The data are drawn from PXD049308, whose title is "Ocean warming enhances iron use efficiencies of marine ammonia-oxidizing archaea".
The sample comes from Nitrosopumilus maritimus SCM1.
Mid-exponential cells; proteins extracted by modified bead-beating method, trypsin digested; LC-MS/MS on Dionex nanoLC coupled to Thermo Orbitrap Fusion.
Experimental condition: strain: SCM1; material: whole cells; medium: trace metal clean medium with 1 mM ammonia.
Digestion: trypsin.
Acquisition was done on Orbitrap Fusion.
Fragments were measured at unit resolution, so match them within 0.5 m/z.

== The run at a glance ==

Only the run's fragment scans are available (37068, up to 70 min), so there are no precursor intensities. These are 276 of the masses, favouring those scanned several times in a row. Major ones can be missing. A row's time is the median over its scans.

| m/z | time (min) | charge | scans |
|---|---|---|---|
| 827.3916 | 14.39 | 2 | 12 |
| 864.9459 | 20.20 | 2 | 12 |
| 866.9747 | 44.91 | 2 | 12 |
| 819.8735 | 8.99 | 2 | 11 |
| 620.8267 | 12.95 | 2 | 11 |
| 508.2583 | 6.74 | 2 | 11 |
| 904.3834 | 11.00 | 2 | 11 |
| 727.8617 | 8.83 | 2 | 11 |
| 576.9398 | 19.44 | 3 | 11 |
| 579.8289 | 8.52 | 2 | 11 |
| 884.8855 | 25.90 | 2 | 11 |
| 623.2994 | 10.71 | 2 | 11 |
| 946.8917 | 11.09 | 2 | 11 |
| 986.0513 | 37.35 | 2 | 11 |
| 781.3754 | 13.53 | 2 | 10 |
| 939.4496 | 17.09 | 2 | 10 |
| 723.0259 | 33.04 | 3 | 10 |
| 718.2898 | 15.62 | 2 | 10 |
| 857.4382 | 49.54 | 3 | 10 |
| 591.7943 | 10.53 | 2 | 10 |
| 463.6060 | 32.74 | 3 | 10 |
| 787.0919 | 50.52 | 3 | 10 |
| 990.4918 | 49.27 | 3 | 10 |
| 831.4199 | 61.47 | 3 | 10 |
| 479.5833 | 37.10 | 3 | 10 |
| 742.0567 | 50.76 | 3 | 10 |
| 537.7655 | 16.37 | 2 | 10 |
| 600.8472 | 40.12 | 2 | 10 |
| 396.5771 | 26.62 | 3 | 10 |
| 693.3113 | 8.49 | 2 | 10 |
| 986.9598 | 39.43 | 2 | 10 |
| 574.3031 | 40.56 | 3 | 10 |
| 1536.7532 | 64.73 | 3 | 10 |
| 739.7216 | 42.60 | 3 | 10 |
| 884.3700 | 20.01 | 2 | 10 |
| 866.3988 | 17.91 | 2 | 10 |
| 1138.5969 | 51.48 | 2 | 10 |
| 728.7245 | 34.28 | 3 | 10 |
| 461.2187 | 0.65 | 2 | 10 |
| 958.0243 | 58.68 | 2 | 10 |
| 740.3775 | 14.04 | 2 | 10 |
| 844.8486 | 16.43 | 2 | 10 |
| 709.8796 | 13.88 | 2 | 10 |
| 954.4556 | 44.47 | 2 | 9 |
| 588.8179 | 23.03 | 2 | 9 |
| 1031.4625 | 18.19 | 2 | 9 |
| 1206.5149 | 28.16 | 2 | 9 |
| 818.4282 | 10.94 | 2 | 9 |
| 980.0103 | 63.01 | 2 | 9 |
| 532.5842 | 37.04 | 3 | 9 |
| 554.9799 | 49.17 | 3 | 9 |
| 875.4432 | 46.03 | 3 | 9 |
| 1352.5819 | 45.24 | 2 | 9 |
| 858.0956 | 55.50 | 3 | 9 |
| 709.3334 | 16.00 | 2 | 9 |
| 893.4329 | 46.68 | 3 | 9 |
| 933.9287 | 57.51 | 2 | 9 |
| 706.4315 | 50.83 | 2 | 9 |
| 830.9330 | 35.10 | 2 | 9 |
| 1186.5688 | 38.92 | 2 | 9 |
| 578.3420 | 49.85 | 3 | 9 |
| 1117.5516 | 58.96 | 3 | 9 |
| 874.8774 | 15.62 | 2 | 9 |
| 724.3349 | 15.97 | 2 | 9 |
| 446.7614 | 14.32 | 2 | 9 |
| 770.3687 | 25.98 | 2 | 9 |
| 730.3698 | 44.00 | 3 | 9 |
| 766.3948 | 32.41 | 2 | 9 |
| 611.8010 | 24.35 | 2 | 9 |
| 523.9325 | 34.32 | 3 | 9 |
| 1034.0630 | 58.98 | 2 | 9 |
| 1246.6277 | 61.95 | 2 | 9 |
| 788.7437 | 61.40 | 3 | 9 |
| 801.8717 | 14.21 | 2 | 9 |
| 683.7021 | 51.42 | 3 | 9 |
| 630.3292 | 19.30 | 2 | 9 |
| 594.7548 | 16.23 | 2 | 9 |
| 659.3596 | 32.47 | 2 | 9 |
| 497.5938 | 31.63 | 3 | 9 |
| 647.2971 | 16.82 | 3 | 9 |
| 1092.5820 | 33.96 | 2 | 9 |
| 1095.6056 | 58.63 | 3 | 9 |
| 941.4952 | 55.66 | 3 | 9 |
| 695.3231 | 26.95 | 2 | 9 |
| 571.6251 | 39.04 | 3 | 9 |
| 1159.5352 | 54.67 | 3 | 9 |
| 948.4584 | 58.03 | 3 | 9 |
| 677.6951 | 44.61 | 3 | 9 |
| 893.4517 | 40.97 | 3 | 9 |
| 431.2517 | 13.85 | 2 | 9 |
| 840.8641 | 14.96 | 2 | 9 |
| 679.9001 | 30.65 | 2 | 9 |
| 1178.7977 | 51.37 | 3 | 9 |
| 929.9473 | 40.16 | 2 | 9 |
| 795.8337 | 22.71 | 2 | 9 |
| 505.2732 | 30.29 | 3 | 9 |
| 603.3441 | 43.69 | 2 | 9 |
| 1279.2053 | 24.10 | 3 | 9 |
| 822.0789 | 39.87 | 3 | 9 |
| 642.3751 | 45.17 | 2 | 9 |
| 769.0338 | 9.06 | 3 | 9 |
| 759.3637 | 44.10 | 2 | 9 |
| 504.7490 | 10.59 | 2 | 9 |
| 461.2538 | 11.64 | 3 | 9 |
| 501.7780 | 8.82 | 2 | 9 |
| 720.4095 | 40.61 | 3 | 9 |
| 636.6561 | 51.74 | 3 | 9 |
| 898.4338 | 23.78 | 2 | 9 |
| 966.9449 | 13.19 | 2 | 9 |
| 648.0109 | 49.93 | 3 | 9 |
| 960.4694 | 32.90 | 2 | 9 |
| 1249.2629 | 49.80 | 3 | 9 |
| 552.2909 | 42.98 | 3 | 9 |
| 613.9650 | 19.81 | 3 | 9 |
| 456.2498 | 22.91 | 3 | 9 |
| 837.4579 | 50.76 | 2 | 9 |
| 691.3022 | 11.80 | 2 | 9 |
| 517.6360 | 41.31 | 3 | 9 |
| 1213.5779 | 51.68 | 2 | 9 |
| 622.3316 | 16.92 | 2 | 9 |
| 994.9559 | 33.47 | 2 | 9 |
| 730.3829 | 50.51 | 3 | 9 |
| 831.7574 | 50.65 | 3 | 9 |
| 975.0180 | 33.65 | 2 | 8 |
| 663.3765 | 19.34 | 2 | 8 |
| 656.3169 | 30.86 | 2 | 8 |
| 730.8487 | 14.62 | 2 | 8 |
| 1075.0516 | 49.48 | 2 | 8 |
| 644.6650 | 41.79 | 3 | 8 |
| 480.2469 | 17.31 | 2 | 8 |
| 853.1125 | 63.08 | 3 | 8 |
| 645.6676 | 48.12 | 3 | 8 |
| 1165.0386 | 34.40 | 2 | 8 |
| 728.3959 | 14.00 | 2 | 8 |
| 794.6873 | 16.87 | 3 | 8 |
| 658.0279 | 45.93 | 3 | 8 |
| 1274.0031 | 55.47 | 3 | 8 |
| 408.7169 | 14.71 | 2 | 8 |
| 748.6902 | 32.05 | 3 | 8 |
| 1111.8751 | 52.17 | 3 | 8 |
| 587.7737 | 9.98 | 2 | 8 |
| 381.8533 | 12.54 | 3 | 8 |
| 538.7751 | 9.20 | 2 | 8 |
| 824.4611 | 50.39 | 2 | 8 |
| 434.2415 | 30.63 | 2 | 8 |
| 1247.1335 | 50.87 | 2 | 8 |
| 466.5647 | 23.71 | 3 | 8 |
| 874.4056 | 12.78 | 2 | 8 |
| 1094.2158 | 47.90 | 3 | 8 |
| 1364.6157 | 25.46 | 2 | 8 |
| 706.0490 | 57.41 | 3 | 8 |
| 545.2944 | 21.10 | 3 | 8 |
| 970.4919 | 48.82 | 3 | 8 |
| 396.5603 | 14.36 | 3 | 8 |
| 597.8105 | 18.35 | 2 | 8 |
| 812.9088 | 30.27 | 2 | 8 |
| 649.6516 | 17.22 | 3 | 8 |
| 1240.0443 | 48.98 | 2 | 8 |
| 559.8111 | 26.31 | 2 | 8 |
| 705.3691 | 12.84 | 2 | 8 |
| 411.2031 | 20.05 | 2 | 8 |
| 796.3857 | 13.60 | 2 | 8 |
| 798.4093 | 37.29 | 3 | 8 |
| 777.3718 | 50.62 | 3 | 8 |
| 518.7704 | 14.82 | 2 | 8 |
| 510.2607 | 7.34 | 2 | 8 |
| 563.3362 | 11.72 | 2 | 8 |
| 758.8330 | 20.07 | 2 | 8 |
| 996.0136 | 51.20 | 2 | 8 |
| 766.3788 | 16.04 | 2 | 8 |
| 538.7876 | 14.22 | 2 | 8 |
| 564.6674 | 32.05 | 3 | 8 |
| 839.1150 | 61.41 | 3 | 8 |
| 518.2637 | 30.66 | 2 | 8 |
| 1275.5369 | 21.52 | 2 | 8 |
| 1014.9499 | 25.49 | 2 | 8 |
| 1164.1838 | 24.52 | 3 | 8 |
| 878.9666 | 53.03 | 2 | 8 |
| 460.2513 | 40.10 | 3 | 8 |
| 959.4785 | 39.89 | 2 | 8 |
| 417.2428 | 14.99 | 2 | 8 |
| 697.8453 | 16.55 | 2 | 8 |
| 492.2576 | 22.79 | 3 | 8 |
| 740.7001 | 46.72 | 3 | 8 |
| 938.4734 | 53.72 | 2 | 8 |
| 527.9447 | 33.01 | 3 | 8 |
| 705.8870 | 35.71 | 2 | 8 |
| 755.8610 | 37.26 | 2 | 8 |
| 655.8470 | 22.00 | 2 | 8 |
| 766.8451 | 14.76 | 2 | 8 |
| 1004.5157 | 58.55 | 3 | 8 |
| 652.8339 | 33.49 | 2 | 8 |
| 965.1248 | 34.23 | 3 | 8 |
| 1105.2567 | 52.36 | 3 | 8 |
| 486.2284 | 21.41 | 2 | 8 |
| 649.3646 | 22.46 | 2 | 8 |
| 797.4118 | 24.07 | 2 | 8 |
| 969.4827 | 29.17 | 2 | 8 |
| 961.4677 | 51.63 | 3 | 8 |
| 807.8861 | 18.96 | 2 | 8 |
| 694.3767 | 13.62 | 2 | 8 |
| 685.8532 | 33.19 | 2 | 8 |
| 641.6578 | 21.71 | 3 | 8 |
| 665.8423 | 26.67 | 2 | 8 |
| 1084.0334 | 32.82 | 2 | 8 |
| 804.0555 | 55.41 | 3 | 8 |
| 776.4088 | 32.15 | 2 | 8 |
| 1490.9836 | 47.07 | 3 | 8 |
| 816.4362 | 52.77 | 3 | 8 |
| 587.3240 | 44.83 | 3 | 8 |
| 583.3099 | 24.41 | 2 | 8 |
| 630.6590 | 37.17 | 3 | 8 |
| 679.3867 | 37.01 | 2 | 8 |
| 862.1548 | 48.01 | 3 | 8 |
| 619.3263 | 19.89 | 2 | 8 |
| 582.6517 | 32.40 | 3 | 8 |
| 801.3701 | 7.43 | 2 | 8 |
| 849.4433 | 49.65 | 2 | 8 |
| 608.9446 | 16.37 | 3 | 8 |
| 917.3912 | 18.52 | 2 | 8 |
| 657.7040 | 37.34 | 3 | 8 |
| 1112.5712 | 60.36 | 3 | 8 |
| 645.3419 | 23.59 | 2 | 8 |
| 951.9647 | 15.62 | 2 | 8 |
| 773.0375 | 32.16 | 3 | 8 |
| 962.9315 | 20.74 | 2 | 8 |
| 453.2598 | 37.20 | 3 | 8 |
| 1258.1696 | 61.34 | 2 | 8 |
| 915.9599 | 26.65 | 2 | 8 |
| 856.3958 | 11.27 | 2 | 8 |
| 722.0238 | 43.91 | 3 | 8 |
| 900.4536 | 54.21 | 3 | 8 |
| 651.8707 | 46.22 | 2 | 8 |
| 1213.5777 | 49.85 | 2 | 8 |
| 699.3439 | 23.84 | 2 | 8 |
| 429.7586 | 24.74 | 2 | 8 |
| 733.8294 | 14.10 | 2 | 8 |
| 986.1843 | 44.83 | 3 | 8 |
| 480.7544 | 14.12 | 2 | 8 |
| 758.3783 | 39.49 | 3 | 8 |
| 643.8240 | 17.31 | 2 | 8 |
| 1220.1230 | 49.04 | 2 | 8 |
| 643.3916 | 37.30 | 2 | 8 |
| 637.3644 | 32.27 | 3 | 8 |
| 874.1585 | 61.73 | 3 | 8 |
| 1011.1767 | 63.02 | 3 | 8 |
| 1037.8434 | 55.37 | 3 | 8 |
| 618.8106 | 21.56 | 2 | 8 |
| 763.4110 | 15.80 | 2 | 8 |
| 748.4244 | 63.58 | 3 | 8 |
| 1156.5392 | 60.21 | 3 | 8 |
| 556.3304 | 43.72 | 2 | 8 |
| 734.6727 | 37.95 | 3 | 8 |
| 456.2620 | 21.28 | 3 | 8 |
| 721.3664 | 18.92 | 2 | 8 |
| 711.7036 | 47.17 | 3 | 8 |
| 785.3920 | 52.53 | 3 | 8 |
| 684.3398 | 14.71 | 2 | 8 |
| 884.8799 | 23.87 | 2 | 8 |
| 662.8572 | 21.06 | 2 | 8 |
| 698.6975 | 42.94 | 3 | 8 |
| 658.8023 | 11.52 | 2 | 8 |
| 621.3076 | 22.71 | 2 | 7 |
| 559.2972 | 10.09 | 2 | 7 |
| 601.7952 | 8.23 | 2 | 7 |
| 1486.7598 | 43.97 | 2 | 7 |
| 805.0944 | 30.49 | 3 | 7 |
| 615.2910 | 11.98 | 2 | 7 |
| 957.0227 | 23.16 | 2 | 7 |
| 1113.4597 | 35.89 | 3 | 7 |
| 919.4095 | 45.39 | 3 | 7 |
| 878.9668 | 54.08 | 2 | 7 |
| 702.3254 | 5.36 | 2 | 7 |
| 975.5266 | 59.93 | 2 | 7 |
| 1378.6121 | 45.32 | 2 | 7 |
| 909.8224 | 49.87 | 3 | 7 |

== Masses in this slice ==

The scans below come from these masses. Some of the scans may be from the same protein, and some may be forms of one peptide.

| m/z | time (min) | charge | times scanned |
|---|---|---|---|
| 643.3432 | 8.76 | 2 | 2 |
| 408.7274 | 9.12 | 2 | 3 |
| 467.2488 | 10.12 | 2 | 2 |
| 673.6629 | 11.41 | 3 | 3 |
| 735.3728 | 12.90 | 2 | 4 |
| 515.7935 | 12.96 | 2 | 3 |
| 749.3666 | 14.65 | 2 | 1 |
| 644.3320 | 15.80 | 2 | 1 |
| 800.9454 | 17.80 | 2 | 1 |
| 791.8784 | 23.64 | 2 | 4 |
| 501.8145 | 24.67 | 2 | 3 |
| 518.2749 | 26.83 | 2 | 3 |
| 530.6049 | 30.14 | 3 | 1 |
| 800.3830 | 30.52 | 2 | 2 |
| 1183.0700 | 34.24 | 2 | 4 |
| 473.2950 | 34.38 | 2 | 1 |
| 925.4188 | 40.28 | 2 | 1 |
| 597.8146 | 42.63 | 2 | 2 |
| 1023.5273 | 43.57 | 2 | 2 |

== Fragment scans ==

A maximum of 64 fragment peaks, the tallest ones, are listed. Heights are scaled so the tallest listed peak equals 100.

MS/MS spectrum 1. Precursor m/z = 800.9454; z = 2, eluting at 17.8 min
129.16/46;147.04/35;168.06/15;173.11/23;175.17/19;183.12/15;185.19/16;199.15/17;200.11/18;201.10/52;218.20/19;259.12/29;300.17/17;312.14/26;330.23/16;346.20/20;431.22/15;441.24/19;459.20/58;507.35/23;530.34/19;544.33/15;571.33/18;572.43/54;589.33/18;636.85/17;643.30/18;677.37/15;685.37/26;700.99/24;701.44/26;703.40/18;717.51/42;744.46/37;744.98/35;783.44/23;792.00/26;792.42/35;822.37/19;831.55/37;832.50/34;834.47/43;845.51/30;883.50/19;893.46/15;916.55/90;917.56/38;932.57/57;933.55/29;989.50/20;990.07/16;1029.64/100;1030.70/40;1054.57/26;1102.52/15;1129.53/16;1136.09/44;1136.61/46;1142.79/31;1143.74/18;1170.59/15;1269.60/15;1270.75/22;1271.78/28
Peak annotations:
- 147.04: y1+ +K
- 218.20: y2+ +A
- 589.33: y5+ +EEL
- 717.51: y6+ +K
- 845.51: y7+ +Q
- 916.55: y8+ +A
- 1029.64: y9+ +I
- 1142.79: y10+ +I
- 1271.78: y11+ +E
- 700.99: y12++ +E
- 744.46: y13++ +S
- 201.10: b2+ +LS
- 330.23: b3+ +E
- 459.20: b4+ +E
- 572.43: b5+ +I
- 685.37: b6+ +I
- 1270.75: b11+
- 129.16: y1-H2O+
- 200.11: y2-H2O+
- 183.12: b2-H2O+
- 312.14: b3-H2O+
- 441.24: b4-H2O+
- 173.11: a2+
- 431.22: a4+
- 544.33: a5+
- 571.33: y5-H2O+ or b10++
- 792.00: prec-H2O++
- 917.56: y8+ isotope
- 1030.70: y9+ isotope
- 1143.74: y10+ isotope
Leading candidate: LSEEIIAQKEELAK
Probability correct: 0.99
Source protein: Chromosome segregation ATPase-like protein (Nmar_0754, A9A4G1)

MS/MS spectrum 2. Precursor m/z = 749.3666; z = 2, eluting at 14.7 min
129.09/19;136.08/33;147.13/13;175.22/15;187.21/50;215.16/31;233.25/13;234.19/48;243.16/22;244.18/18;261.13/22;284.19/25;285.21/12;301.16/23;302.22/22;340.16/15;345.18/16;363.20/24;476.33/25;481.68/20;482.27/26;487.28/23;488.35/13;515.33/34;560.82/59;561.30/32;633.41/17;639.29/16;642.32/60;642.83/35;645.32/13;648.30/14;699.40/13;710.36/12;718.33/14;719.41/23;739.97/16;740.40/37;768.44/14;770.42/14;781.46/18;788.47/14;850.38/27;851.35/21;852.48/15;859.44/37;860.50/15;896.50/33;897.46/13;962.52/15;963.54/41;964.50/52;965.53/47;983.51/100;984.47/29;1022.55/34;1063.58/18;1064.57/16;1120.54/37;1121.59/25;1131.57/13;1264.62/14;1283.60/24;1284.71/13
Peak annotations:
- 147.13: y1+ +K
- 234.19: y2+ +S
- 363.20: y3+ +E
- 476.33: y4+ +L
- 639.29: y5+ +Y
- 710.36: y6+ +A
- 781.46: y7+ +A
- 896.50: y8+ +D
- 983.51: y9+ +S
- 1120.54: y10+ +H
- 560.82: y10++
- 1283.60: y11+ +Y
- 642.32: y11++
- 215.16: b2+ +TL
- 515.33: b4+ +YH
- 788.47: b7+ +SDA
- 859.44: b8+ +A
- 1022.55: b9+ +Y
- 1264.62: b11+ +LE
- 129.09: y1-H2O+
- 345.18: y3-H2O+
- 699.40: b6-H2O+
- 770.42: b7-H2O+
- 187.21: a2+
- 487.28: a4+
- 740.40: prec-H2O++
- 136.08: Y immonium
- 860.50: b8+ isotope
- 897.46: y8+ isotope
- 984.47: y9+ isotope
- 1121.59: y10+ isotope
- 1284.71: y11+ isotope
Leading candidate: TLYHSDAAYLESK
Probability correct: 0.99
Source protein: Chromosome segregation ATPase-like protein (Nmar_0754, A9A4G1)

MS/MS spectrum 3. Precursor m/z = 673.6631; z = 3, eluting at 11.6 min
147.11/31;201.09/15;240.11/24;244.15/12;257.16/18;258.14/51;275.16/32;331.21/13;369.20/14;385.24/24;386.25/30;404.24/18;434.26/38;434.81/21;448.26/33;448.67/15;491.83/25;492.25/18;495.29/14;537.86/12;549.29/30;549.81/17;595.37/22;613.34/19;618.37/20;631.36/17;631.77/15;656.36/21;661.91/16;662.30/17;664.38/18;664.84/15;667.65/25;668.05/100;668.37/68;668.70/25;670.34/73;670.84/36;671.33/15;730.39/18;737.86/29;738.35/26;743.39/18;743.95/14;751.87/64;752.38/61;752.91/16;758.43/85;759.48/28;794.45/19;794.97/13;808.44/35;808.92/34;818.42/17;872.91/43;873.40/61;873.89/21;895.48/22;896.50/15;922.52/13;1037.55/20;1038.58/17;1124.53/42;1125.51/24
Peak annotations:
- 147.11: y1+ +K
- 275.16: y2+ +Q
- 404.24: y3+ +E
- 794.45: y6+ +NYL
- 922.52: y7+ +Q
- 1037.55: y8+ +D
- 1124.53: y9+ +S
- 631.36: y10++ +H
- 385.24: b3+ +NNR
- 595.37: b5+ +PL
- 758.43: b6+ +Y
- 895.48: b7+ +H
- 448.26: b7++
- 491.83: b8++ +S
- 549.29: b9++ +D
- 613.34: b10++ +Q
- 670.34: b11++ +N
- 751.87: b12++ +Y
- 808.44: b13++ +L
- 873.40: b14++ +E
- 257.16: y2-H2O+
- 386.25: y3-H2O+
- 201.09: a2+
- 730.39: a6+
- 668.05: prec-H2O+++
- 759.48: b6+ isotope
- 896.50: b7+ isotope
- 1125.51: y9+ isotope
Leading candidate: NNRPLYHSDQNYLEQK
Probability correct: 0.99
Source protein: Chromosome segregation ATPase-like protein (Nmar_0754, A9A4G1)

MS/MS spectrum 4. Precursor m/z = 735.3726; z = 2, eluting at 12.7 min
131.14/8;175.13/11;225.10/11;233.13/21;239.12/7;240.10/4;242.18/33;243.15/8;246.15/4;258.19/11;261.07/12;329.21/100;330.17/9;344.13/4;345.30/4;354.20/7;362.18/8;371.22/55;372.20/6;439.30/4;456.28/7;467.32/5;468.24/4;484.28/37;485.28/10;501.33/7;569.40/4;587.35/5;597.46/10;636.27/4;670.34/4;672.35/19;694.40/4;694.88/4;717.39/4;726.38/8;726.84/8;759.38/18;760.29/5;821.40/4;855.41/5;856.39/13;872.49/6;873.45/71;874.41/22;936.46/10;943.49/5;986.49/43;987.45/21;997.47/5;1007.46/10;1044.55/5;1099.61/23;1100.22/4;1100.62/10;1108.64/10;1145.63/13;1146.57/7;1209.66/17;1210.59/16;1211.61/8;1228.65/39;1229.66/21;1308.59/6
Peak annotations:
- 175.13: y1+ +R
- 329.21: y3+ +PG
- 501.33: y5+ +GD
- 672.35: y7+ +GN
- 759.38: y8+ +S
- 873.45: y9+ +N
- 986.49: y10+ +I
- 1099.61: y11+ +L
- 1228.65: y12+ +E
- 242.18: b2+ +IQ
- 371.22: b3+ +E
- 484.28: b4+ +L
- 597.46: b5+ +I
- 856.39: y9-NH3+
- 225.10: b2-NH3+
- 354.20: b3-NH3+
- 467.32: b4-NH3+
- 694.40: b6-NH3+
- 456.28: a4+
- 569.40: a5+
- 726.38: prec-H2O++
- 372.20: b3+ isotope
- 485.28: b4+ isotope
- 760.29: y8+ isotope
- 874.41: y9+ isotope
- 987.45: y10+ isotope
- 1229.66: y12+ isotope
Leading candidate: IQELINSGNGDPGR
Probability correct: 0.99
Source protein: Chromosome segregation ATPase-like protein (Nmar_0754, A9A4G1)

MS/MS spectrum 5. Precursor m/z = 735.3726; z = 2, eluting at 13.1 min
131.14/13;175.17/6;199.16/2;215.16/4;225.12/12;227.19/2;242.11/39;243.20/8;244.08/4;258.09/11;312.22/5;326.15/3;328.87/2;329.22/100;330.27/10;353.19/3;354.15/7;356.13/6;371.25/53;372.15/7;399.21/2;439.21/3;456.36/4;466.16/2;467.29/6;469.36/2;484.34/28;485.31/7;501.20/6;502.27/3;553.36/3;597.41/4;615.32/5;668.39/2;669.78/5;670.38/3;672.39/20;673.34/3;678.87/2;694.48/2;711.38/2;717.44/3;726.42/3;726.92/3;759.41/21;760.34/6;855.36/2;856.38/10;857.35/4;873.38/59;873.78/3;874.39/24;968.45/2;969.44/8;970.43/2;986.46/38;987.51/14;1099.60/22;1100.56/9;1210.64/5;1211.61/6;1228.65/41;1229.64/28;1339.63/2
Same precursor as scan 4 and at about the same time. Shared peaks include scan 4's y3+, y5+, y7+, y8+, y9+, y10+, y11+ and y12+.
Peak annotations:
- 175.17: y1+ +R
- 329.22: y3+ +PG
- 501.20: y5+ +GD
- 615.32: y6+ +N
- 672.39: y7+ +G
- 759.41: y8+ +S
- 873.38: y9+ +N
- 986.46: y10+ +I
- 1099.60: y11+ +L
- 1228.65: y12+ +E
- 678.87: y13++ +Q
- 242.11: b2+ +IQ
- 371.25: b3+ +E
- 484.34: b4+ +L
- 597.41: b5+ +I
- 711.38: b6+ +N
- 215.16: y2-NH3+
- 312.22: y3-NH3+
- 856.38: y9-NH3+
- 968.45: y10-H2O+
- 1211.61: y12-NH3+
- 1339.63: y13-NH3+
- 225.12: b2-NH3+
- 353.19: b3-H2O+
- 354.15: b3-NH3+
- 467.29: b4-NH3+
- 694.48: b6-NH3+
- 456.36: a4+
- 726.42: prec-H2O++
- 372.15: b3+ isotope
- 485.31: b4+ isotope
- 673.34: y7+ isotope
- 760.34: y8+ isotope
- 857.35: y9-NH3+ isotope
- 987.51: y10+ isotope
- 1100.56: y11+ isotope
- 1229.64: y12+ isotope
Leading candidate: IQELINSGNGDPGR
Probability correct: 0.99
Source protein: Chromosome segregation ATPase-like protein (Nmar_0754, A9A4G1)

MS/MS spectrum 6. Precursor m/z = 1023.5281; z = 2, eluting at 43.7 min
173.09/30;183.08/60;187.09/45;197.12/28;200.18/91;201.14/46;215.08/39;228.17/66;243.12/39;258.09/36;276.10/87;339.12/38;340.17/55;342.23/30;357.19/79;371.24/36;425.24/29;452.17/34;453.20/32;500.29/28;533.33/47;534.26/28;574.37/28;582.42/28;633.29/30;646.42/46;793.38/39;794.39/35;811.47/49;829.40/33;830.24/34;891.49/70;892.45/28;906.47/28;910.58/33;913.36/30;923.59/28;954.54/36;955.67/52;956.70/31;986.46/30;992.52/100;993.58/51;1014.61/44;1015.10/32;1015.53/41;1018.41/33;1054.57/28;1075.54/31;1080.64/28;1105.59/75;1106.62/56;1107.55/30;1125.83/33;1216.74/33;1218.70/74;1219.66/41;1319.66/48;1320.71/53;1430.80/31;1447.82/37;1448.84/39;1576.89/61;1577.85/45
Peak annotations:
- 533.33: y4+
- 646.42: y5+ +I
- 891.49: y7+ +NM
- 992.52: y8+ +T
- 1105.59: y9+ +L
- 1218.70: y10+ +L
- 1319.66: y11+ +T
- 1447.82: y12+ +Q
- 1576.89: y13+ +E
- 228.17: b2+ +QV
- 357.19: b3+ +E
- 1054.57: b9+
- 339.12: b3-H2O+
- 340.17: b3-NH3+
- 582.42: b5-NH3+
- 811.47: b7-NH3+
- 923.59: b8-H2O+
- 200.18: a2+
- 1014.61: prec-H2O++
- 892.45: y7+ isotope
- 993.58: y8+ isotope
- 1106.62: y9+ isotope
- 1219.66: y10+ isotope
- 1448.84: y12+ isotope
- 1577.85: y13+ isotope
Leading candidate: QVEIEQTLLTNMIEEQK
Probability correct: 0.99
Source protein: Chromosome segregation ATPase-like protein (Nmar_0754, A9A4G1)

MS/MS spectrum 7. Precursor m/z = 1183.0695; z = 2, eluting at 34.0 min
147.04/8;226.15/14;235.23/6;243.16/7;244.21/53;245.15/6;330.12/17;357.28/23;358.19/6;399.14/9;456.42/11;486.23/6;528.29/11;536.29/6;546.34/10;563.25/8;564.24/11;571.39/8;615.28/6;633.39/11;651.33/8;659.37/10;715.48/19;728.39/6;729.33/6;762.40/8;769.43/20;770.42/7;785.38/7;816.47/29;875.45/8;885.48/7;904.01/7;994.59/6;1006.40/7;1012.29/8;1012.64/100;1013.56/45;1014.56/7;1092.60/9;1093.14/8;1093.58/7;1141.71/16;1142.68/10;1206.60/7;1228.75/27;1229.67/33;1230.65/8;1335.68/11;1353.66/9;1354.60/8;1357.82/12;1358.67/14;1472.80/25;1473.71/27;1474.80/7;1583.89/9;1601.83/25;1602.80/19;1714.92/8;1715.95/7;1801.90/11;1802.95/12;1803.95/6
Peak annotations:
- 147.04: y1+ +K
- 244.21: y2+ +P
- 357.28: y3+ +L
- 456.42: y4+ +V
- 571.39: y5+ +D
- 715.48: y7+ +GS
- 816.47: y8+ +T
- 1012.64: y10+ +PV
- 1141.71: y11+ +E
- 1228.75: y12+ +S
- 1357.82: y13+ +E
- 1472.80: y14+ +D
- 1601.83: y15+ +E
- 1714.92: y16+ +L
- 1801.90: y17+ +S
- 243.16: b2+ +LE
- 330.12: b3+ +S
- 564.24: b5+ +SF
- 651.33: b6+ +S
- 1353.66: b12+
- 994.59: y10-H2O+
- 1583.89: y15-H2O+
- 399.14: b4-H2O+
- 546.34: b5-H2O+
- 633.39: b6-H2O+
- 875.45: b8-H2O+
- 1206.60: b11-H2O+
- 1335.68: b12-H2O+
- 536.29: a5+
- 226.15: y2-H2O+ or b2-NH3+
- 358.19: y3+ isotope
- 1013.56: y10+ isotope
- 1142.68: y11+ isotope
- 1354.60: b12+ isotope
- 1473.71: y14+ isotope
- 1602.80: y15+ isotope
- 1715.95: y16+ isotope
- 1802.95: y17+ isotope
Leading candidate: LESSFSLEDESEPVTGSDVLPK
Probability correct: 0.99
Source protein: Chromosome segregation ATPase-like protein (Nmar_0754, A9A4G1)

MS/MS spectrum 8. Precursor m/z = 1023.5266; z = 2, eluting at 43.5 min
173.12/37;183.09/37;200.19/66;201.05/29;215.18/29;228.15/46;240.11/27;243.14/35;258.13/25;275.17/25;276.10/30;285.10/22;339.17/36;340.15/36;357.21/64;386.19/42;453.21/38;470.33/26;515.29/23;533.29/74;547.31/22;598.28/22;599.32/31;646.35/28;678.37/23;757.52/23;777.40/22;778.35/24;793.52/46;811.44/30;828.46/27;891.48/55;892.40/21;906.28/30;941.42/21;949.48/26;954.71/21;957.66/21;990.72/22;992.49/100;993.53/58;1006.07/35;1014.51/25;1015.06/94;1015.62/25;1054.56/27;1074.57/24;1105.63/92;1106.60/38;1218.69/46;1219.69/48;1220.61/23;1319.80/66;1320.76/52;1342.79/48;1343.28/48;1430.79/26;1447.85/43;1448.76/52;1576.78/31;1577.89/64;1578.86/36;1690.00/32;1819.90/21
The same precursor as scan 6 and at about the same time. Shared peaks include scan 6's y5+, y7+, y8+, y9+, y10+, y11+, y12+ and y13+.
Peak annotations:
- 275.17: y2+ +QK
- 533.29: y4+ +EE
- 646.35: y5+ +I
- 777.40: y6+ +M
- 891.48: y7+ +N
- 992.49: y8+ +T
- 1105.63: y9+ +L
- 1218.69: y10+ +L
- 1319.80: y11+ +T
- 1447.85: y12+ +Q
- 1576.78: y13+ +E
- 1690.00: y14+ +I
- 228.15: b2+ +QV
- 357.21: b3+ +E
- 470.33: b4+ +I
- 599.32: b5+ +E
- 828.46: b7+ +QT
- 941.42: b8+ +L
- 1054.56: b9+ +L
- 258.13: y2-NH3+
- 515.29: y4-H2O+
- 1430.79: y12-NH3+
- 339.17: b3-H2O+
- 340.15: b3-NH3+
- 453.21: b4-NH3+
- 811.44: b7-NH3+
- 200.19: a2+
- 1014.51: prec-H2O++
- 892.40: y7+ isotope
- 993.53: y8+ isotope
- 1106.60: y9+ isotope
- 1320.76: y11+ isotope
Leading candidate: QVEIEQTLLTNMIEEQK
Probability correct: 0.99
Source protein: Chromosome segregation ATPase-like protein (Nmar_0754, A9A4G1)

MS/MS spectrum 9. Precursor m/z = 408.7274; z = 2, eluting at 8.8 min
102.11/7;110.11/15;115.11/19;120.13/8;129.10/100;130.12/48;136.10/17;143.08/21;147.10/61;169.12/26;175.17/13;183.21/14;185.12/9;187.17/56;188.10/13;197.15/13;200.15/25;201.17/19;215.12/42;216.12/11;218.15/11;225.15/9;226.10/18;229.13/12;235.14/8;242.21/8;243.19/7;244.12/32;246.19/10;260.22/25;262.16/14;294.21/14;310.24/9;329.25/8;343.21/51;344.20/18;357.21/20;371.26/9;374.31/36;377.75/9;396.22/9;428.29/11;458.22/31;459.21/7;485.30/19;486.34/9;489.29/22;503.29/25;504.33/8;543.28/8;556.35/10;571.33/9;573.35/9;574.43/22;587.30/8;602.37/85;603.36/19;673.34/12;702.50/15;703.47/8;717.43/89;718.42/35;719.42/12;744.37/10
Peak annotations:
- 147.10: y1+ +K
- 260.22: y2+ +I
- 374.31: y3+ +N
- 503.29: y4+ +E
- 602.37: y5+ +V
- 717.43: y6+ +D
- 215.12: b2+ +VD
- 129.10: y1-H2O+
- 242.21: y2-H2O+
- 357.21: y3-NH3+
- 485.30: y4-H2O+
- 197.15: b2-H2O+
- 187.17: a2+
- 504.33: y4+ isotope
- 603.36: y5+ isotope
- 718.42: y6+ isotope
Leading candidate: VDVENIK
Probability correct: 0.90
Runners-up: NEVVLDK [0.05]
Another sequence also explains some of the peaks.

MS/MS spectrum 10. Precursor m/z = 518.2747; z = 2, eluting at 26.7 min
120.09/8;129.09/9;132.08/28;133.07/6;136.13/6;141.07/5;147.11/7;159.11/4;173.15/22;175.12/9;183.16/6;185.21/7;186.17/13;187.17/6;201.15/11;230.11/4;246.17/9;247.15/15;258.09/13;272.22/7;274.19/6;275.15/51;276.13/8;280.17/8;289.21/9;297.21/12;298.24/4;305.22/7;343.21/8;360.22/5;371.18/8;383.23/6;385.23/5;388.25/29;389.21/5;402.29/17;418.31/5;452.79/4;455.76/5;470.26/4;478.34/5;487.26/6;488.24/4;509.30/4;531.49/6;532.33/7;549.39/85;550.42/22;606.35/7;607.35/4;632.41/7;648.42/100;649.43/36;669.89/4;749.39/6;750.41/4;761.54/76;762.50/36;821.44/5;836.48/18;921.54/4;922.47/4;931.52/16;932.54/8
Peak annotations:
- 175.12: y1+ +R
- 289.21: y2+ +N
- 402.29: y3+ +L
- 549.39: y4+ +F
- 648.42: y5+ +V
- 761.54: y6+ +L
- 921.54: y7+ +C[+57.0215]
- 275.15: b2+ +NC[+57.0215]
- 388.25: b3+ +L
- 487.26: b4+ +V
- 272.22: y2-NH3+
- 385.23: y3-NH3+
- 532.33: y4-NH3+
- 258.09: b2-NH3+
- 371.18: b3-NH3+
- 470.26: b4-NH3+
- 247.15: a2+
- 360.22: a3+
- 606.35: a5+
- 509.30: prec-H2O++
- 120.09: F immonium
- 389.21: b3+ isotope
- 550.42: y4+ isotope
- 649.43: y5+ isotope
- 762.50: y6+ isotope
Leading candidate: NC[+57.0215]LVFLNR
Probability correct: 0.99
Source protein: GTP cyclohydrolase III (gch3, A9A632)

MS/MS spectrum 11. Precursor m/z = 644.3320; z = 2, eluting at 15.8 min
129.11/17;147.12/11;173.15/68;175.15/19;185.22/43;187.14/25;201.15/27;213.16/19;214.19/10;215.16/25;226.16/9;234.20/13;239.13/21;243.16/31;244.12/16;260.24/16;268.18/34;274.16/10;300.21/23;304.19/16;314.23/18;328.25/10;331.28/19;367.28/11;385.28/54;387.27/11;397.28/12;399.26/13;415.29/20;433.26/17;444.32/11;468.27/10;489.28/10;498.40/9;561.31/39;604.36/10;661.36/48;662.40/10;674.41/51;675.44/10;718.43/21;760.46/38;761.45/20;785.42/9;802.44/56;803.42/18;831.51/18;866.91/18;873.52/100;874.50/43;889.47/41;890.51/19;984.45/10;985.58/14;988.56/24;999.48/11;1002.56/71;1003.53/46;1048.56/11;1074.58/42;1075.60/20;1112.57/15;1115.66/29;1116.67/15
Peak annotations:
- 175.15: y1+ +R
- 304.19: y2+ +E
- 433.26: y3+ +E
- 561.31: y4+ +Q
- 674.41: y5+ +I
- 802.44: y6+ +Q
- 873.52: y7+ +A
- 1002.56: y8+ +E
- 1115.66: y9+ +L
- 173.15: b2+ +AT
- 415.29: b4+ +LE
- 785.42: y6-NH3+
- 268.18: b3-H2O+
- 397.28: b4-H2O+
- 468.27: b5-H2O+
- 387.27: a4+
- 984.45: b9+ or y8-H2O+
- 675.44: y5+ isotope
- 803.42: y6+ isotope
- 874.50: y7+ isotope
- 1003.53: y8+ isotope
- 1116.67: y9+ isotope
Leading candidate: ATLEAQIQEER
Probability correct: 0.99
Source protein: Chromosome segregation ATPase-like protein (Nmar_0754, A9A4G1)

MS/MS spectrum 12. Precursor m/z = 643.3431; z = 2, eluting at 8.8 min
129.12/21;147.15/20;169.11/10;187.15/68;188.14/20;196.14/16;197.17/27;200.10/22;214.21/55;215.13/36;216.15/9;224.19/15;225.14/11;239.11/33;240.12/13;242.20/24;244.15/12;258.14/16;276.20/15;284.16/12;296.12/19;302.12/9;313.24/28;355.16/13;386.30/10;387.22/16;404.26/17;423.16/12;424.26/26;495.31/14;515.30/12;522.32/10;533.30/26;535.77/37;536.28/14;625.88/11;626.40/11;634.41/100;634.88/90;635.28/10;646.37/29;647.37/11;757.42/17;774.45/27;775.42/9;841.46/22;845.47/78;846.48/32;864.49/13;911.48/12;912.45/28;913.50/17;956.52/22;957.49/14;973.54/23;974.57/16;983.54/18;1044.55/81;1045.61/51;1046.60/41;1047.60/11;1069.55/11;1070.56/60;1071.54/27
Peak annotations:
- 147.15: y1+ +K
- 276.20: y2+ +E
- 404.26: y3+ +Q
- 533.30: y4+ +E
- 646.37: y5+ +L
- 774.45: y6+ +Q
- 845.47: y7+ +A
- 973.54: y8+ +Q
- 1044.55: y9+ +A
- 242.20: b2+ +QL
- 313.24: b3+ +A
- 129.12: y1-H2O+
- 258.14: y2-H2O+
- 387.22: y3-NH3+
- 515.30: y4-H2O+
- 757.42: y6-NH3+
- 956.52: y8-NH3+
- 224.19: b2-H2O+
- 296.12: b3-NH3+
- 424.26: b4-NH3+
- 495.31: b5-NH3+
- 864.49: b8-H2O+
- 214.21: a2+
- 634.41: prec-H2O++
- 647.37: y5+ isotope
- 775.42: y6+ isotope
- 846.48: y7+ isotope
- 957.49: y8-NH3+ isotope
- 974.57: y8+ isotope
- 1045.61: y9+ isotope
Leading candidate: QLAQAQLEQEK
Probability correct: 0.99
Source protein: Chromosome segregation ATPase-like protein (Nmar_0754, A9A4G1)

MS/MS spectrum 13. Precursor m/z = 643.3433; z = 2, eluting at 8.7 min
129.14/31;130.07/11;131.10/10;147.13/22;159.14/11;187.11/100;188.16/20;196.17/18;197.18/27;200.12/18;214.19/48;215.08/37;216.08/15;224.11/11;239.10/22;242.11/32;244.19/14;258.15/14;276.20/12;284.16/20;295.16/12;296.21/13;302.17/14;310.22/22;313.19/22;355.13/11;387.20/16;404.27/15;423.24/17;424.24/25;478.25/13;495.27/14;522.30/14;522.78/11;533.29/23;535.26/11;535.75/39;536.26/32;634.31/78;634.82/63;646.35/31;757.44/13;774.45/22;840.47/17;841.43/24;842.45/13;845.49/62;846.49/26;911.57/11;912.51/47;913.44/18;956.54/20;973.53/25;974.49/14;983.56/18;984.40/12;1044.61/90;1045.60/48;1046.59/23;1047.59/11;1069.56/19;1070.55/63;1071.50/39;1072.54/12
The same precursor as scan 12 and at about the same time. Recurring here: that scan's y2+, y3+, y4+, y5+, y6+, y7+, y8+ and y9+.
Peak annotations:
- 147.13: y1+ +K
- 276.20: y2+ +E
- 404.27: y3+ +Q
- 533.29: y4+ +E
- 646.35: y5+ +L
- 774.45: y6+ +Q
- 845.49: y7+ +A
- 973.53: y8+ +Q
- 1044.61: y9+ +A
- 522.78: y9++
- 242.11: b2+ +QL
- 313.19: b3+ +A
- 129.14: y1-H2O+
- 258.15: y2-H2O+
- 387.20: y3-NH3+
- 757.44: y6-NH3+
- 956.54: y8-NH3+
- 224.11: b2-H2O+
- 295.16: b3-H2O+
- 296.21: b3-NH3+
- 423.24: b4-H2O+
- 424.24: b4-NH3+
- 495.27: b5-NH3+
- 214.19: a2+
- 634.31: prec-H2O++
- 846.49: y7+ isotope
- 974.49: y8+ isotope
- 1045.60: y9+ isotope
Leading candidate: QLAQAQLEQEK
Probability correct: 0.99
Source protein: Chromosome segregation ATPase-like protein (Nmar_0754, A9A4G1)

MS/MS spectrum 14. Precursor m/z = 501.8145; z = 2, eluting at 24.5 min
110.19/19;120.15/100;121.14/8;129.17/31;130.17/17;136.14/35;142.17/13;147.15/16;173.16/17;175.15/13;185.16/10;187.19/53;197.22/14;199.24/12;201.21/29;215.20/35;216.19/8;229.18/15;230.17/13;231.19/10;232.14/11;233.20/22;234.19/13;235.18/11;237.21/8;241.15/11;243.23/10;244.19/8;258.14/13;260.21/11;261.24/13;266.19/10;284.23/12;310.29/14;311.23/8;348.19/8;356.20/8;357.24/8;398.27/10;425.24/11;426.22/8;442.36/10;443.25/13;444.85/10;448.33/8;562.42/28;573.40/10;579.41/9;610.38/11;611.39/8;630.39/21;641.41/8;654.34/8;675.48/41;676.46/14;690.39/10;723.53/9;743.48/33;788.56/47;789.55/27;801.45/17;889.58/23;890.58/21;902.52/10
Peak annotations:
- 147.15: y1+ +K
- 234.19: y2+ +S
- 448.33: y4+ +TI
- 562.42: y5+ +N
- 675.48: y6+ +I
- 788.56: y7+ +L
- 889.58: y8+ +T
- 215.20: b2+ +LT
- 129.17: y1-H2O+
- 197.22: b2-H2O+
- 310.29: b3-H2O+
- 187.19: a2+
- 676.46: y6+ isotope
- 789.55: y7+ isotope
Leading candidate: LTLINTISK
Probability correct: 0.99
Source protein: Chromosome segregation ATPase-like protein (Nmar_0754, A9A4G1)

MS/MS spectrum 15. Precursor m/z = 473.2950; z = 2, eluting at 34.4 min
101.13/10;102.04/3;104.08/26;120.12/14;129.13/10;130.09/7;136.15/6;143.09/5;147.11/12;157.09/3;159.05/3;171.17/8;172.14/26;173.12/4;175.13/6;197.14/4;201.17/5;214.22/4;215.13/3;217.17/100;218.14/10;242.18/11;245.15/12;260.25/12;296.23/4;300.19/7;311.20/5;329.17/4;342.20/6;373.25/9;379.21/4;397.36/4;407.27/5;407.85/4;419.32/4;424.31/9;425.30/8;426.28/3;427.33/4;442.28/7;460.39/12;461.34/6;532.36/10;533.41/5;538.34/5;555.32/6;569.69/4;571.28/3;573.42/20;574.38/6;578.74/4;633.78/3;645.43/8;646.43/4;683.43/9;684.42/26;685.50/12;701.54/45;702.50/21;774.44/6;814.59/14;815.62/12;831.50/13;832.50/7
Peak annotations:
- 147.11: y1+ +K
- 260.25: y2+ +L
- 460.39: y4+ +SI
- 573.42: y5+ +L
- 701.54: y6+ +Q
- 814.59: y7+ +I
- 407.85: y7++
- 245.15: b2+ +MI
- 129.13: y1-H2O+
- 242.18: y2-H2O+
- 442.28: y4-H2O+
- 683.43: y6-H2O+
- 684.42: y6-NH3+
- 555.32: b5-H2O+
- 217.17: a2+
- 373.25: b3+ or y3+
- 574.38: y5+ isotope
- 685.50: y6-NH3+ isotope
- 702.50: y6+ isotope
Leading candidate: MIQLSILK
Probability correct: 0.99
Source protein: GTP cyclohydrolase III (gch3, A9A632)

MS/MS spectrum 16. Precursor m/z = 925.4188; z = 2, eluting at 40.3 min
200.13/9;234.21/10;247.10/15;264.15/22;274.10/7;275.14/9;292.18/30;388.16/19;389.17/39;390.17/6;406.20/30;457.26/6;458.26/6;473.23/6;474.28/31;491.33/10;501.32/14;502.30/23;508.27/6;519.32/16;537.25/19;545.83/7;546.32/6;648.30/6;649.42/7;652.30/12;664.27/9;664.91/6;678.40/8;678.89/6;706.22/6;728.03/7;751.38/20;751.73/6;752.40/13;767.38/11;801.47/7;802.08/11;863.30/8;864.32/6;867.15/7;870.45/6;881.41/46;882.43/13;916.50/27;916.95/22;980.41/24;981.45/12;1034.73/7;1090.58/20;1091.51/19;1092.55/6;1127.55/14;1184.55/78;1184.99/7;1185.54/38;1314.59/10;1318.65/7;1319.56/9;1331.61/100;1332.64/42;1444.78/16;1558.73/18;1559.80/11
Peak annotations:
- 234.21: y2+ +SK
- 537.25: y5+ +TSD
- 652.30: y6+ +D
- 767.38: y7+ +D
- 881.41: y8+ +N
- 980.41: y9+ +V
- 1127.55: y10+ +F
- 1184.55: y11+ +G
- 1331.61: y12+ +F
- 1444.78: y13+ +I
- 1558.73: y14+ +N
- 292.18: b2+ +QY
- 406.20: b3+ +N
- 519.32: b4+ +I
- 870.45: b7+ +FGF
- 863.30: y8-H2O+
- 1314.59: y12-NH3+
- 274.10: b2-H2O+
- 275.14: b2-NH3+
- 388.16: b3-H2O+
- 389.17: b3-NH3+
- 501.32: b4-H2O+
- 502.30: b4-NH3+
- 648.30: b5-H2O+
- 649.42: b5-NH3+
- 706.22: b6-NH3+
- 264.15: a2+
- 491.33: a4+
- 916.50: prec-H2O++
- 390.17: b3-NH3+ isotope
- 882.43: y8+ isotope
- 981.45: y9+ isotope
- 1332.64: y12+ isotope
- 1559.80: y14+ isotope
Leading candidate: QYNIFGFVNDDTSDSK
Probability correct: 0.99
Source protein: GTP cyclohydrolase III (gch3, A9A632)

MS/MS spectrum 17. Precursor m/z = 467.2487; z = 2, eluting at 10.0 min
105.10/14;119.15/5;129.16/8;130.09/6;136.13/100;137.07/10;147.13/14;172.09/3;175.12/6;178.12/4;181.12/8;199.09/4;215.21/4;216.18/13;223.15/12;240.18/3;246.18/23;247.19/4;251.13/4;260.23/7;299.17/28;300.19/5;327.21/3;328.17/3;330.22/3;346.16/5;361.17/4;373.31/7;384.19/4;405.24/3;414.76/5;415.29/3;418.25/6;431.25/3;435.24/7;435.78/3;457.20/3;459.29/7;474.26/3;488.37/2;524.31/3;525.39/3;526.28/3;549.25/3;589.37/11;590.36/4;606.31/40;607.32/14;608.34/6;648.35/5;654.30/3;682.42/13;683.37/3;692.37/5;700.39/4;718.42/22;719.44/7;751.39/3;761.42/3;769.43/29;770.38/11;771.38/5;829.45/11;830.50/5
Peak annotations:
- 147.13: y1+ +K
- 260.23: y2+ +I
- 373.31: y3+ +L
- 488.37: y4+ +D
- 589.37: y5+ +T
- 718.42: y6+ +E
- 216.18: b2+ +SQ
- 129.16: y1-H2O+
- 700.39: y6-H2O+
- 829.45: y7-NH3+
- 199.09: b2-NH3+
- 327.21: b3-H2O+
- 328.17: b3-NH3+
- 769.43: b7-H2O+
- 418.25: a4+
- 590.36: y5+ isotope
- 719.44: y6+ isotope
- 830.50: y7-NH3+ isotope
Leading candidate: SQETDLIK
Probability correct: 0.99
Source protein: Chromosome segregation ATPase-like protein (Nmar_0754, A9A4G1)

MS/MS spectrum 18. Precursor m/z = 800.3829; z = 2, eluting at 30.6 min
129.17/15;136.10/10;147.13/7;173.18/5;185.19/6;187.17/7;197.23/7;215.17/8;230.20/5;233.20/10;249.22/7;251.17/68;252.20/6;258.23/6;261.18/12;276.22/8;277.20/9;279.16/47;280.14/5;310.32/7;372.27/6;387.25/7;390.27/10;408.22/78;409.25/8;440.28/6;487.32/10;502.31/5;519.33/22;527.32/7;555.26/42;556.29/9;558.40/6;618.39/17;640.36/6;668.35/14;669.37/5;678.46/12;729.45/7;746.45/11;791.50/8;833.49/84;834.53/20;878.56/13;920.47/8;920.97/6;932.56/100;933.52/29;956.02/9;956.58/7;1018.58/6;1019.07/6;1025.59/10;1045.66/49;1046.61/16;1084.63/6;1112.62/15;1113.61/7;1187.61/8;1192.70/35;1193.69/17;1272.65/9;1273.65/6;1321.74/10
Peak annotations:
- 147.13: y1+ +K
- 276.22: y2+ +E
- 519.33: y4+ +NE
- 618.39: y5+ +V
- 746.45: y6+ +Q
- 833.49: y7+ +S
- 932.56: y8+ +V
- 1045.66: y9+ +I
- 1192.70: y10+ +F
- 1321.74: y11+ +E
- 279.16: b2+ +DY
- 408.22: b3+ +E
- 555.26: b4+ +F
- 668.35: b5+ +I
- 129.17: y1-H2O+
- 258.23: y2-H2O+
- 387.25: y3-H2O+
- 502.31: y4-NH3+
- 729.45: y6-NH3+
- 261.18: b2-H2O+
- 390.27: b3-H2O+
- 251.17: a2+
- 527.32: a4+
- 640.36: a5+
- 791.50: prec-H2O++
- 136.10: Y immonium
- 409.25: b3+ isotope
- 556.29: b4+ isotope
- 669.37: b5+ isotope
- 834.53: y7+ isotope
- 933.52: y8+ isotope
- 1046.61: y9+ isotope
- 1193.69: y10+ isotope
Leading candidate: DYEFIVSQVNEEK
Probability correct: 0.99
Source protein: Chromosome segregation ATPase-like protein (Nmar_0754, A9A4G1)

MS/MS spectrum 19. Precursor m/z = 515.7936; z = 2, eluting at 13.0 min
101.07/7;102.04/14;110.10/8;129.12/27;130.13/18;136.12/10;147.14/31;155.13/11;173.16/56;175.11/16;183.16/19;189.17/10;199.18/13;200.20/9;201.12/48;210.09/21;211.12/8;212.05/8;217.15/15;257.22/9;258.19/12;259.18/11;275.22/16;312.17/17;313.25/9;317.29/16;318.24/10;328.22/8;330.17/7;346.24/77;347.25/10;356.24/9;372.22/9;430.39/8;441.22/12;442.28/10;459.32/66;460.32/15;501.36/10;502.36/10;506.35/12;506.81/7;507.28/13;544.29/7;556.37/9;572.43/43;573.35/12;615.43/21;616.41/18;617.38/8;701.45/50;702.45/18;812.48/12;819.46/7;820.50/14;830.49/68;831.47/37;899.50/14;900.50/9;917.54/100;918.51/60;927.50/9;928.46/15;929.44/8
Relative to scan 1, this peptide measures about 570.30 Da lighter. Shared peaks include that scan's b2+, b3+ and y1+. Shifted by that mass: that scan's y7+ to 275.22 (y2+ here), y8+ to 346.24 (y3+ here), y9+ to 459.32 (y4+ here), y10+ to 572.43 (y5+ here), y11+ to 701.45 (y6+ here).
Peak annotations:
- 147.14: y1+ +K
- 275.22: y2+ +Q
- 346.24: y3+ +A
- 459.32: y4+ +I
- 572.43: y5+ +I
- 701.45: y6+ +E
- 830.49: y7+ +E
- 917.54: y8+ +S
- 201.12: b2+ +LS
- 330.17: b3+ +E
- 129.12: y1-H2O+
- 257.22: y2-H2O+
- 258.19: y2-NH3+
- 328.22: y3-H2O+
- 812.48: y7-H2O+
- 899.50: y8-H2O+
- 183.16: b2-H2O+
- 312.17: b3-H2O+
- 441.22: b4-H2O+
- 173.16: a2+
- 544.29: a5+
- 506.81: prec-H2O++
- 460.32: y4+ isotope
- 573.35: y5+ isotope
- 702.45: y6+ isotope
- 831.47: y7+ isotope
- 918.51: y8+ isotope
Leading candidate: LSEEIIAQK
Probability correct: 0.99
Source protein: Chromosome segregation ATPase-like protein (Nmar_0754, A9A4G1)

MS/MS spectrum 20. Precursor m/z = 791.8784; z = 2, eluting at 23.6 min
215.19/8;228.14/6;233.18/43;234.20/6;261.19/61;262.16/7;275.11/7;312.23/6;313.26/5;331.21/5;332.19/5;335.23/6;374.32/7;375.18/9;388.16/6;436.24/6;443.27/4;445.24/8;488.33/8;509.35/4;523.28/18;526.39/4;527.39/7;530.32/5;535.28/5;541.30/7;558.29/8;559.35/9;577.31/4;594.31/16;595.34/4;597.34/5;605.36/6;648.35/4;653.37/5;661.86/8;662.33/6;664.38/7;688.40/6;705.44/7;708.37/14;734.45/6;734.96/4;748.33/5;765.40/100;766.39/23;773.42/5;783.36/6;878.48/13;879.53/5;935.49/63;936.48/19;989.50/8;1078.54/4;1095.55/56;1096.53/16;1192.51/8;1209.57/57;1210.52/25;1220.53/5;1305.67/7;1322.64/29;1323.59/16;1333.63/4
Peak annotations:
- 335.23: y2+ +C[+57.0215]R
- 436.24: y3+ +T
- 523.28: y4+ +S
- 594.31: y5+ +A
- 708.37: y6+ +N
- 765.40: y7+ +G
- 878.48: y8+ +I
- 935.49: y9+ +G
- 1095.55: y10+ +C[+57.0215]
- 1209.57: y11+ +N
- 605.36: y11++
- 1322.64: y12+ +L
- 661.86: y12++
- 261.19: b2+ +IF
- 374.32: b3+ +L
- 488.33: b4+ +N
- 648.35: b5+ +C[+57.0215]
- 705.44: b6+ +G
- 989.50: b9+ +IGN
- 577.31: y5-NH3+
- 748.33: y7-NH3+
- 1078.54: y10-NH3+
- 1192.51: y11-NH3+
- 1305.67: y12-NH3+
- 688.40: b6-NH3+
- 233.18: a2+
- 595.34: y5+ isotope
- 766.39: y7+ isotope
- 879.53: y8+ isotope
- 936.48: y9+ isotope
- 1096.53: y10+ isotope
- 1210.52: y11+ isotope
- 1323.59: y12+ isotope
Leading candidate: IFLNC[+57.0215]GIGNASTC[+57.0215]R
Probability correct: 0.99
Source protein: GTP cyclohydrolase III (gch3, A9A632)

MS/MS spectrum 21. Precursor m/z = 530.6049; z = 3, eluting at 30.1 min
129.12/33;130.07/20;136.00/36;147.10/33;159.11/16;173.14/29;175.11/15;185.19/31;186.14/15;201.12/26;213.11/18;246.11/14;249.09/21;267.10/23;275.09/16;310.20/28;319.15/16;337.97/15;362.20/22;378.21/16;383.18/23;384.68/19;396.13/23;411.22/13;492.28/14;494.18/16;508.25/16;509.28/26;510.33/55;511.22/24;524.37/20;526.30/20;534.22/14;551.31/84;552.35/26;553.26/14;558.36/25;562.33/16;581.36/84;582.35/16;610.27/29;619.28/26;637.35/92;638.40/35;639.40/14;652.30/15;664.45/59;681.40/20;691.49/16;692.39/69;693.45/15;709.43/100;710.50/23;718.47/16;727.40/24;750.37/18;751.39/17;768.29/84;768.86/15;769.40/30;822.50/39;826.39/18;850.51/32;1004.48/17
Peak annotations:
- 147.10: y1+ +K
- 310.20: y2+ +Y
- 510.33: y4+ +SL
- 581.36: y5+ +A
- 709.43: y6+ +Q
- 822.50: y7+ +L
- 267.10: b2+ +EH
- 396.13: b3+ +E
- 509.28: b4+ +L
- 637.35: b5+ +Q
- 319.15: b5++
- 768.29: b6+ +M
- 384.68: b6++
- 129.12: y1-H2O+
- 249.09: b2-H2O+
- 378.21: b3-H2O+
- 619.28: b5-H2O+
- 750.37: b6-H2O+
- 492.28: y4-H2O+ or b4-NH3+
- 136.00: Y immonium
- 511.22: y4+ isotope
- 582.35: y5+ isotope
- 638.40: b5+ isotope
- 710.50: y6+ isotope
Leading candidate: EHELQMLQASLYK
Probability correct: 0.99
Source protein: GTP cyclohydrolase III (gch3, A9A632)

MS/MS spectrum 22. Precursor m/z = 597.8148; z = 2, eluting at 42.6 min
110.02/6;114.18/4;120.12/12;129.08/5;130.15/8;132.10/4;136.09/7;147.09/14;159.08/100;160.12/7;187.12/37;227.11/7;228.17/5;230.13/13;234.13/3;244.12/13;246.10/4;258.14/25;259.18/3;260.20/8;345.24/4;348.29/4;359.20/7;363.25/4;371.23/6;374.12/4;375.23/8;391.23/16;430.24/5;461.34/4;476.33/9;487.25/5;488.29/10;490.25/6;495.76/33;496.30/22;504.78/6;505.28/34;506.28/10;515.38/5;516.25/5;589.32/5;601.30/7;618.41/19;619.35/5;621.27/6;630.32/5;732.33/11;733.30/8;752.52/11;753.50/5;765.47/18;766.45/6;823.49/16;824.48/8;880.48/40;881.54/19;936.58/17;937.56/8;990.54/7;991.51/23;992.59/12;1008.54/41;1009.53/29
Peak annotations:
- 147.09: y1+ +K
- 260.20: y2+ +I
- 391.23: y3+ +M
- 505.28: y4+ +N
- 618.41: y5+ +I
- 765.47: y6+ +F
- 880.48: y7+ +D
- 1008.54: y8+ +Q
- 504.78: y8++
- 187.12: b2+ +SV
- 430.24: b4+ +QD
- 129.08: y1-H2O+
- 130.15: y1-NH3+
- 487.25: y4-H2O+
- 488.29: y4-NH3+
- 601.30: y5-NH3+
- 990.54: y8-H2O+
- 991.51: y8-NH3+
- 495.76: y8-H2O++
- 159.08: a2+
- 120.12: F immonium
- 506.28: y4+ isotope
- 619.35: y5+ isotope
- 766.45: y6+ isotope
- 881.54: y7+ isotope
- 992.59: y8-NH3+ isotope
- 1009.53: y8+ isotope
Leading candidate: SVQDFINMIK
Probability correct: 0.99
Source protein: GTP cyclohydrolase III (gch3, A9A632)

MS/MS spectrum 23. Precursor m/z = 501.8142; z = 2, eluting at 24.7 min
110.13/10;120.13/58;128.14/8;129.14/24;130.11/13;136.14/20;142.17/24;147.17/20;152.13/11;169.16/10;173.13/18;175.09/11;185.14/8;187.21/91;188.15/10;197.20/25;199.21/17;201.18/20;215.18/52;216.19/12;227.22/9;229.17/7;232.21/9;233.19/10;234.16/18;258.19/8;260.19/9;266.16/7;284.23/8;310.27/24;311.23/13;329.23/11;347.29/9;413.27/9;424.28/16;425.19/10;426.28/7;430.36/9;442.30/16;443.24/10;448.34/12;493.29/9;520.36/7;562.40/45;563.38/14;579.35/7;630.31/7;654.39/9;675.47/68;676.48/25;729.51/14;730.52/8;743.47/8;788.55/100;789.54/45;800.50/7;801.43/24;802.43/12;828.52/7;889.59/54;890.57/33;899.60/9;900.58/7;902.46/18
The same precursor as scan 14 and at about the same time. The peaks in common include that scan's b2+, y1+, y2+, y4+, y5+, y6+, y7+ and y8+.
Peak annotations:
- 147.17: y1+ +K
- 234.16: y2+ +S
- 347.29: y3+ +I
- 448.34: y4+ +T
- 562.40: y5+ +N
- 675.47: y6+ +I
- 788.55: y7+ +L
- 889.59: y8+ +T
- 215.18: b2+ +LT
- 129.14: y1-H2O+
- 197.20: b2-H2O+
- 310.27: b3-H2O+
- 187.21: a2+
- 828.52: a8+
- 329.23: y3-H2O+ or y6-H2O++
- 563.38: y5+ isotope
- 676.48: y6+ isotope
- 789.54: y7+ isotope
- 890.57: y8+ isotope
Leading candidate: LTLINTISK
Probability correct: 0.99
Source protein: Chromosome segregation ATPase-like protein (Nmar_0754, A9A4G1)

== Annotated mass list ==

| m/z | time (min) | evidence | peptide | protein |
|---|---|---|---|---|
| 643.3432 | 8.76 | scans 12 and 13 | QLAQAQLEQEK | Chromosome segregation ATPase-like protein (A9A4G1) |
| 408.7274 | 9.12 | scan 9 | VDVENIK | - |
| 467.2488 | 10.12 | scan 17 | SQETDLIK | Chromosome segregation ATPase-like protein (A9A4G1) |
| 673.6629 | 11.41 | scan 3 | NNRPLYHSDQNYLEQK | Chromosome segregation ATPase-like protein (A9A4G1) |
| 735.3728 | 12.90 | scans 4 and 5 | IQELINSGNGDPGR | Chromosome segregation ATPase-like protein (A9A4G1) |
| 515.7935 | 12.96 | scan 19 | LSEEIIAQK | Chromosome segregation ATPase-like protein (A9A4G1) |
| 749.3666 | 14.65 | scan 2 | TLYHSDAAYLESK | Chromosome segregation ATPase-like protein (A9A4G1) |
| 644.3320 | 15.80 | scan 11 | ATLEAQIQEER | Chromosome segregation ATPase-like protein (A9A4G1) |
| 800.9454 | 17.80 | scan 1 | LSEEIIAQKEELAK | Chromosome segregation ATPase-like protein (A9A4G1) |
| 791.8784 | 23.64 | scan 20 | IFLNC[+57.0215]GIGNASTC[+57.0215]R | gch3 |
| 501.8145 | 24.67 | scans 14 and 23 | LTLINTISK | Chromosome segregation ATPase-like protein (A9A4G1) |
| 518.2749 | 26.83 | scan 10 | NC[+57.0215]LVFLNR | gch3 |
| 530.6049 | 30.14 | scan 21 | EHELQMLQASLYK | gch3 |
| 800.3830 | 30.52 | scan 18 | DYEFIVSQVNEEK | Chromosome segregation ATPase-like protein (A9A4G1) |
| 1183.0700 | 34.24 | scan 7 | LESSFSLEDESEPVTGSDVLPK | Chromosome segregation ATPase-like protein (A9A4G1) |
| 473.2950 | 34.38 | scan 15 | MIQLSILK | gch3 |
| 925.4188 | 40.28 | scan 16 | QYNIFGFVNDDTSDSK | gch3 |
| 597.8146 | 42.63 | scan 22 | SVQDFINMIK | gch3 |
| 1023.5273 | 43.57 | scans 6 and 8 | QVEIEQTLLTNMIEEQK | Chromosome segregation ATPase-like protein (A9A4G1) |

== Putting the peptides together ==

- Scans 1, 2, 3, 4, 5, 6, 7, 8, 11, 12, 13, 14, 17, 18, 19 and 23: 12 peptides of Chromosome segregation ATPase-like protein (Nmar_0754, A9A4G1). These scans cover residues 36-87, 100-112, 222-232, 241-254, 283-293, 297-313, 339-351, 366-373 and 379-387 of its 493 residues.
- Scans 10, 15, 16, 20, 21 and 22: 6 peptides of GTP cyclohydrolase III (gch3, A9A632). These scans cover residues 1-8, 24-36, 46-53, 114-129, 193-202 and 207-220 of its 251 residues.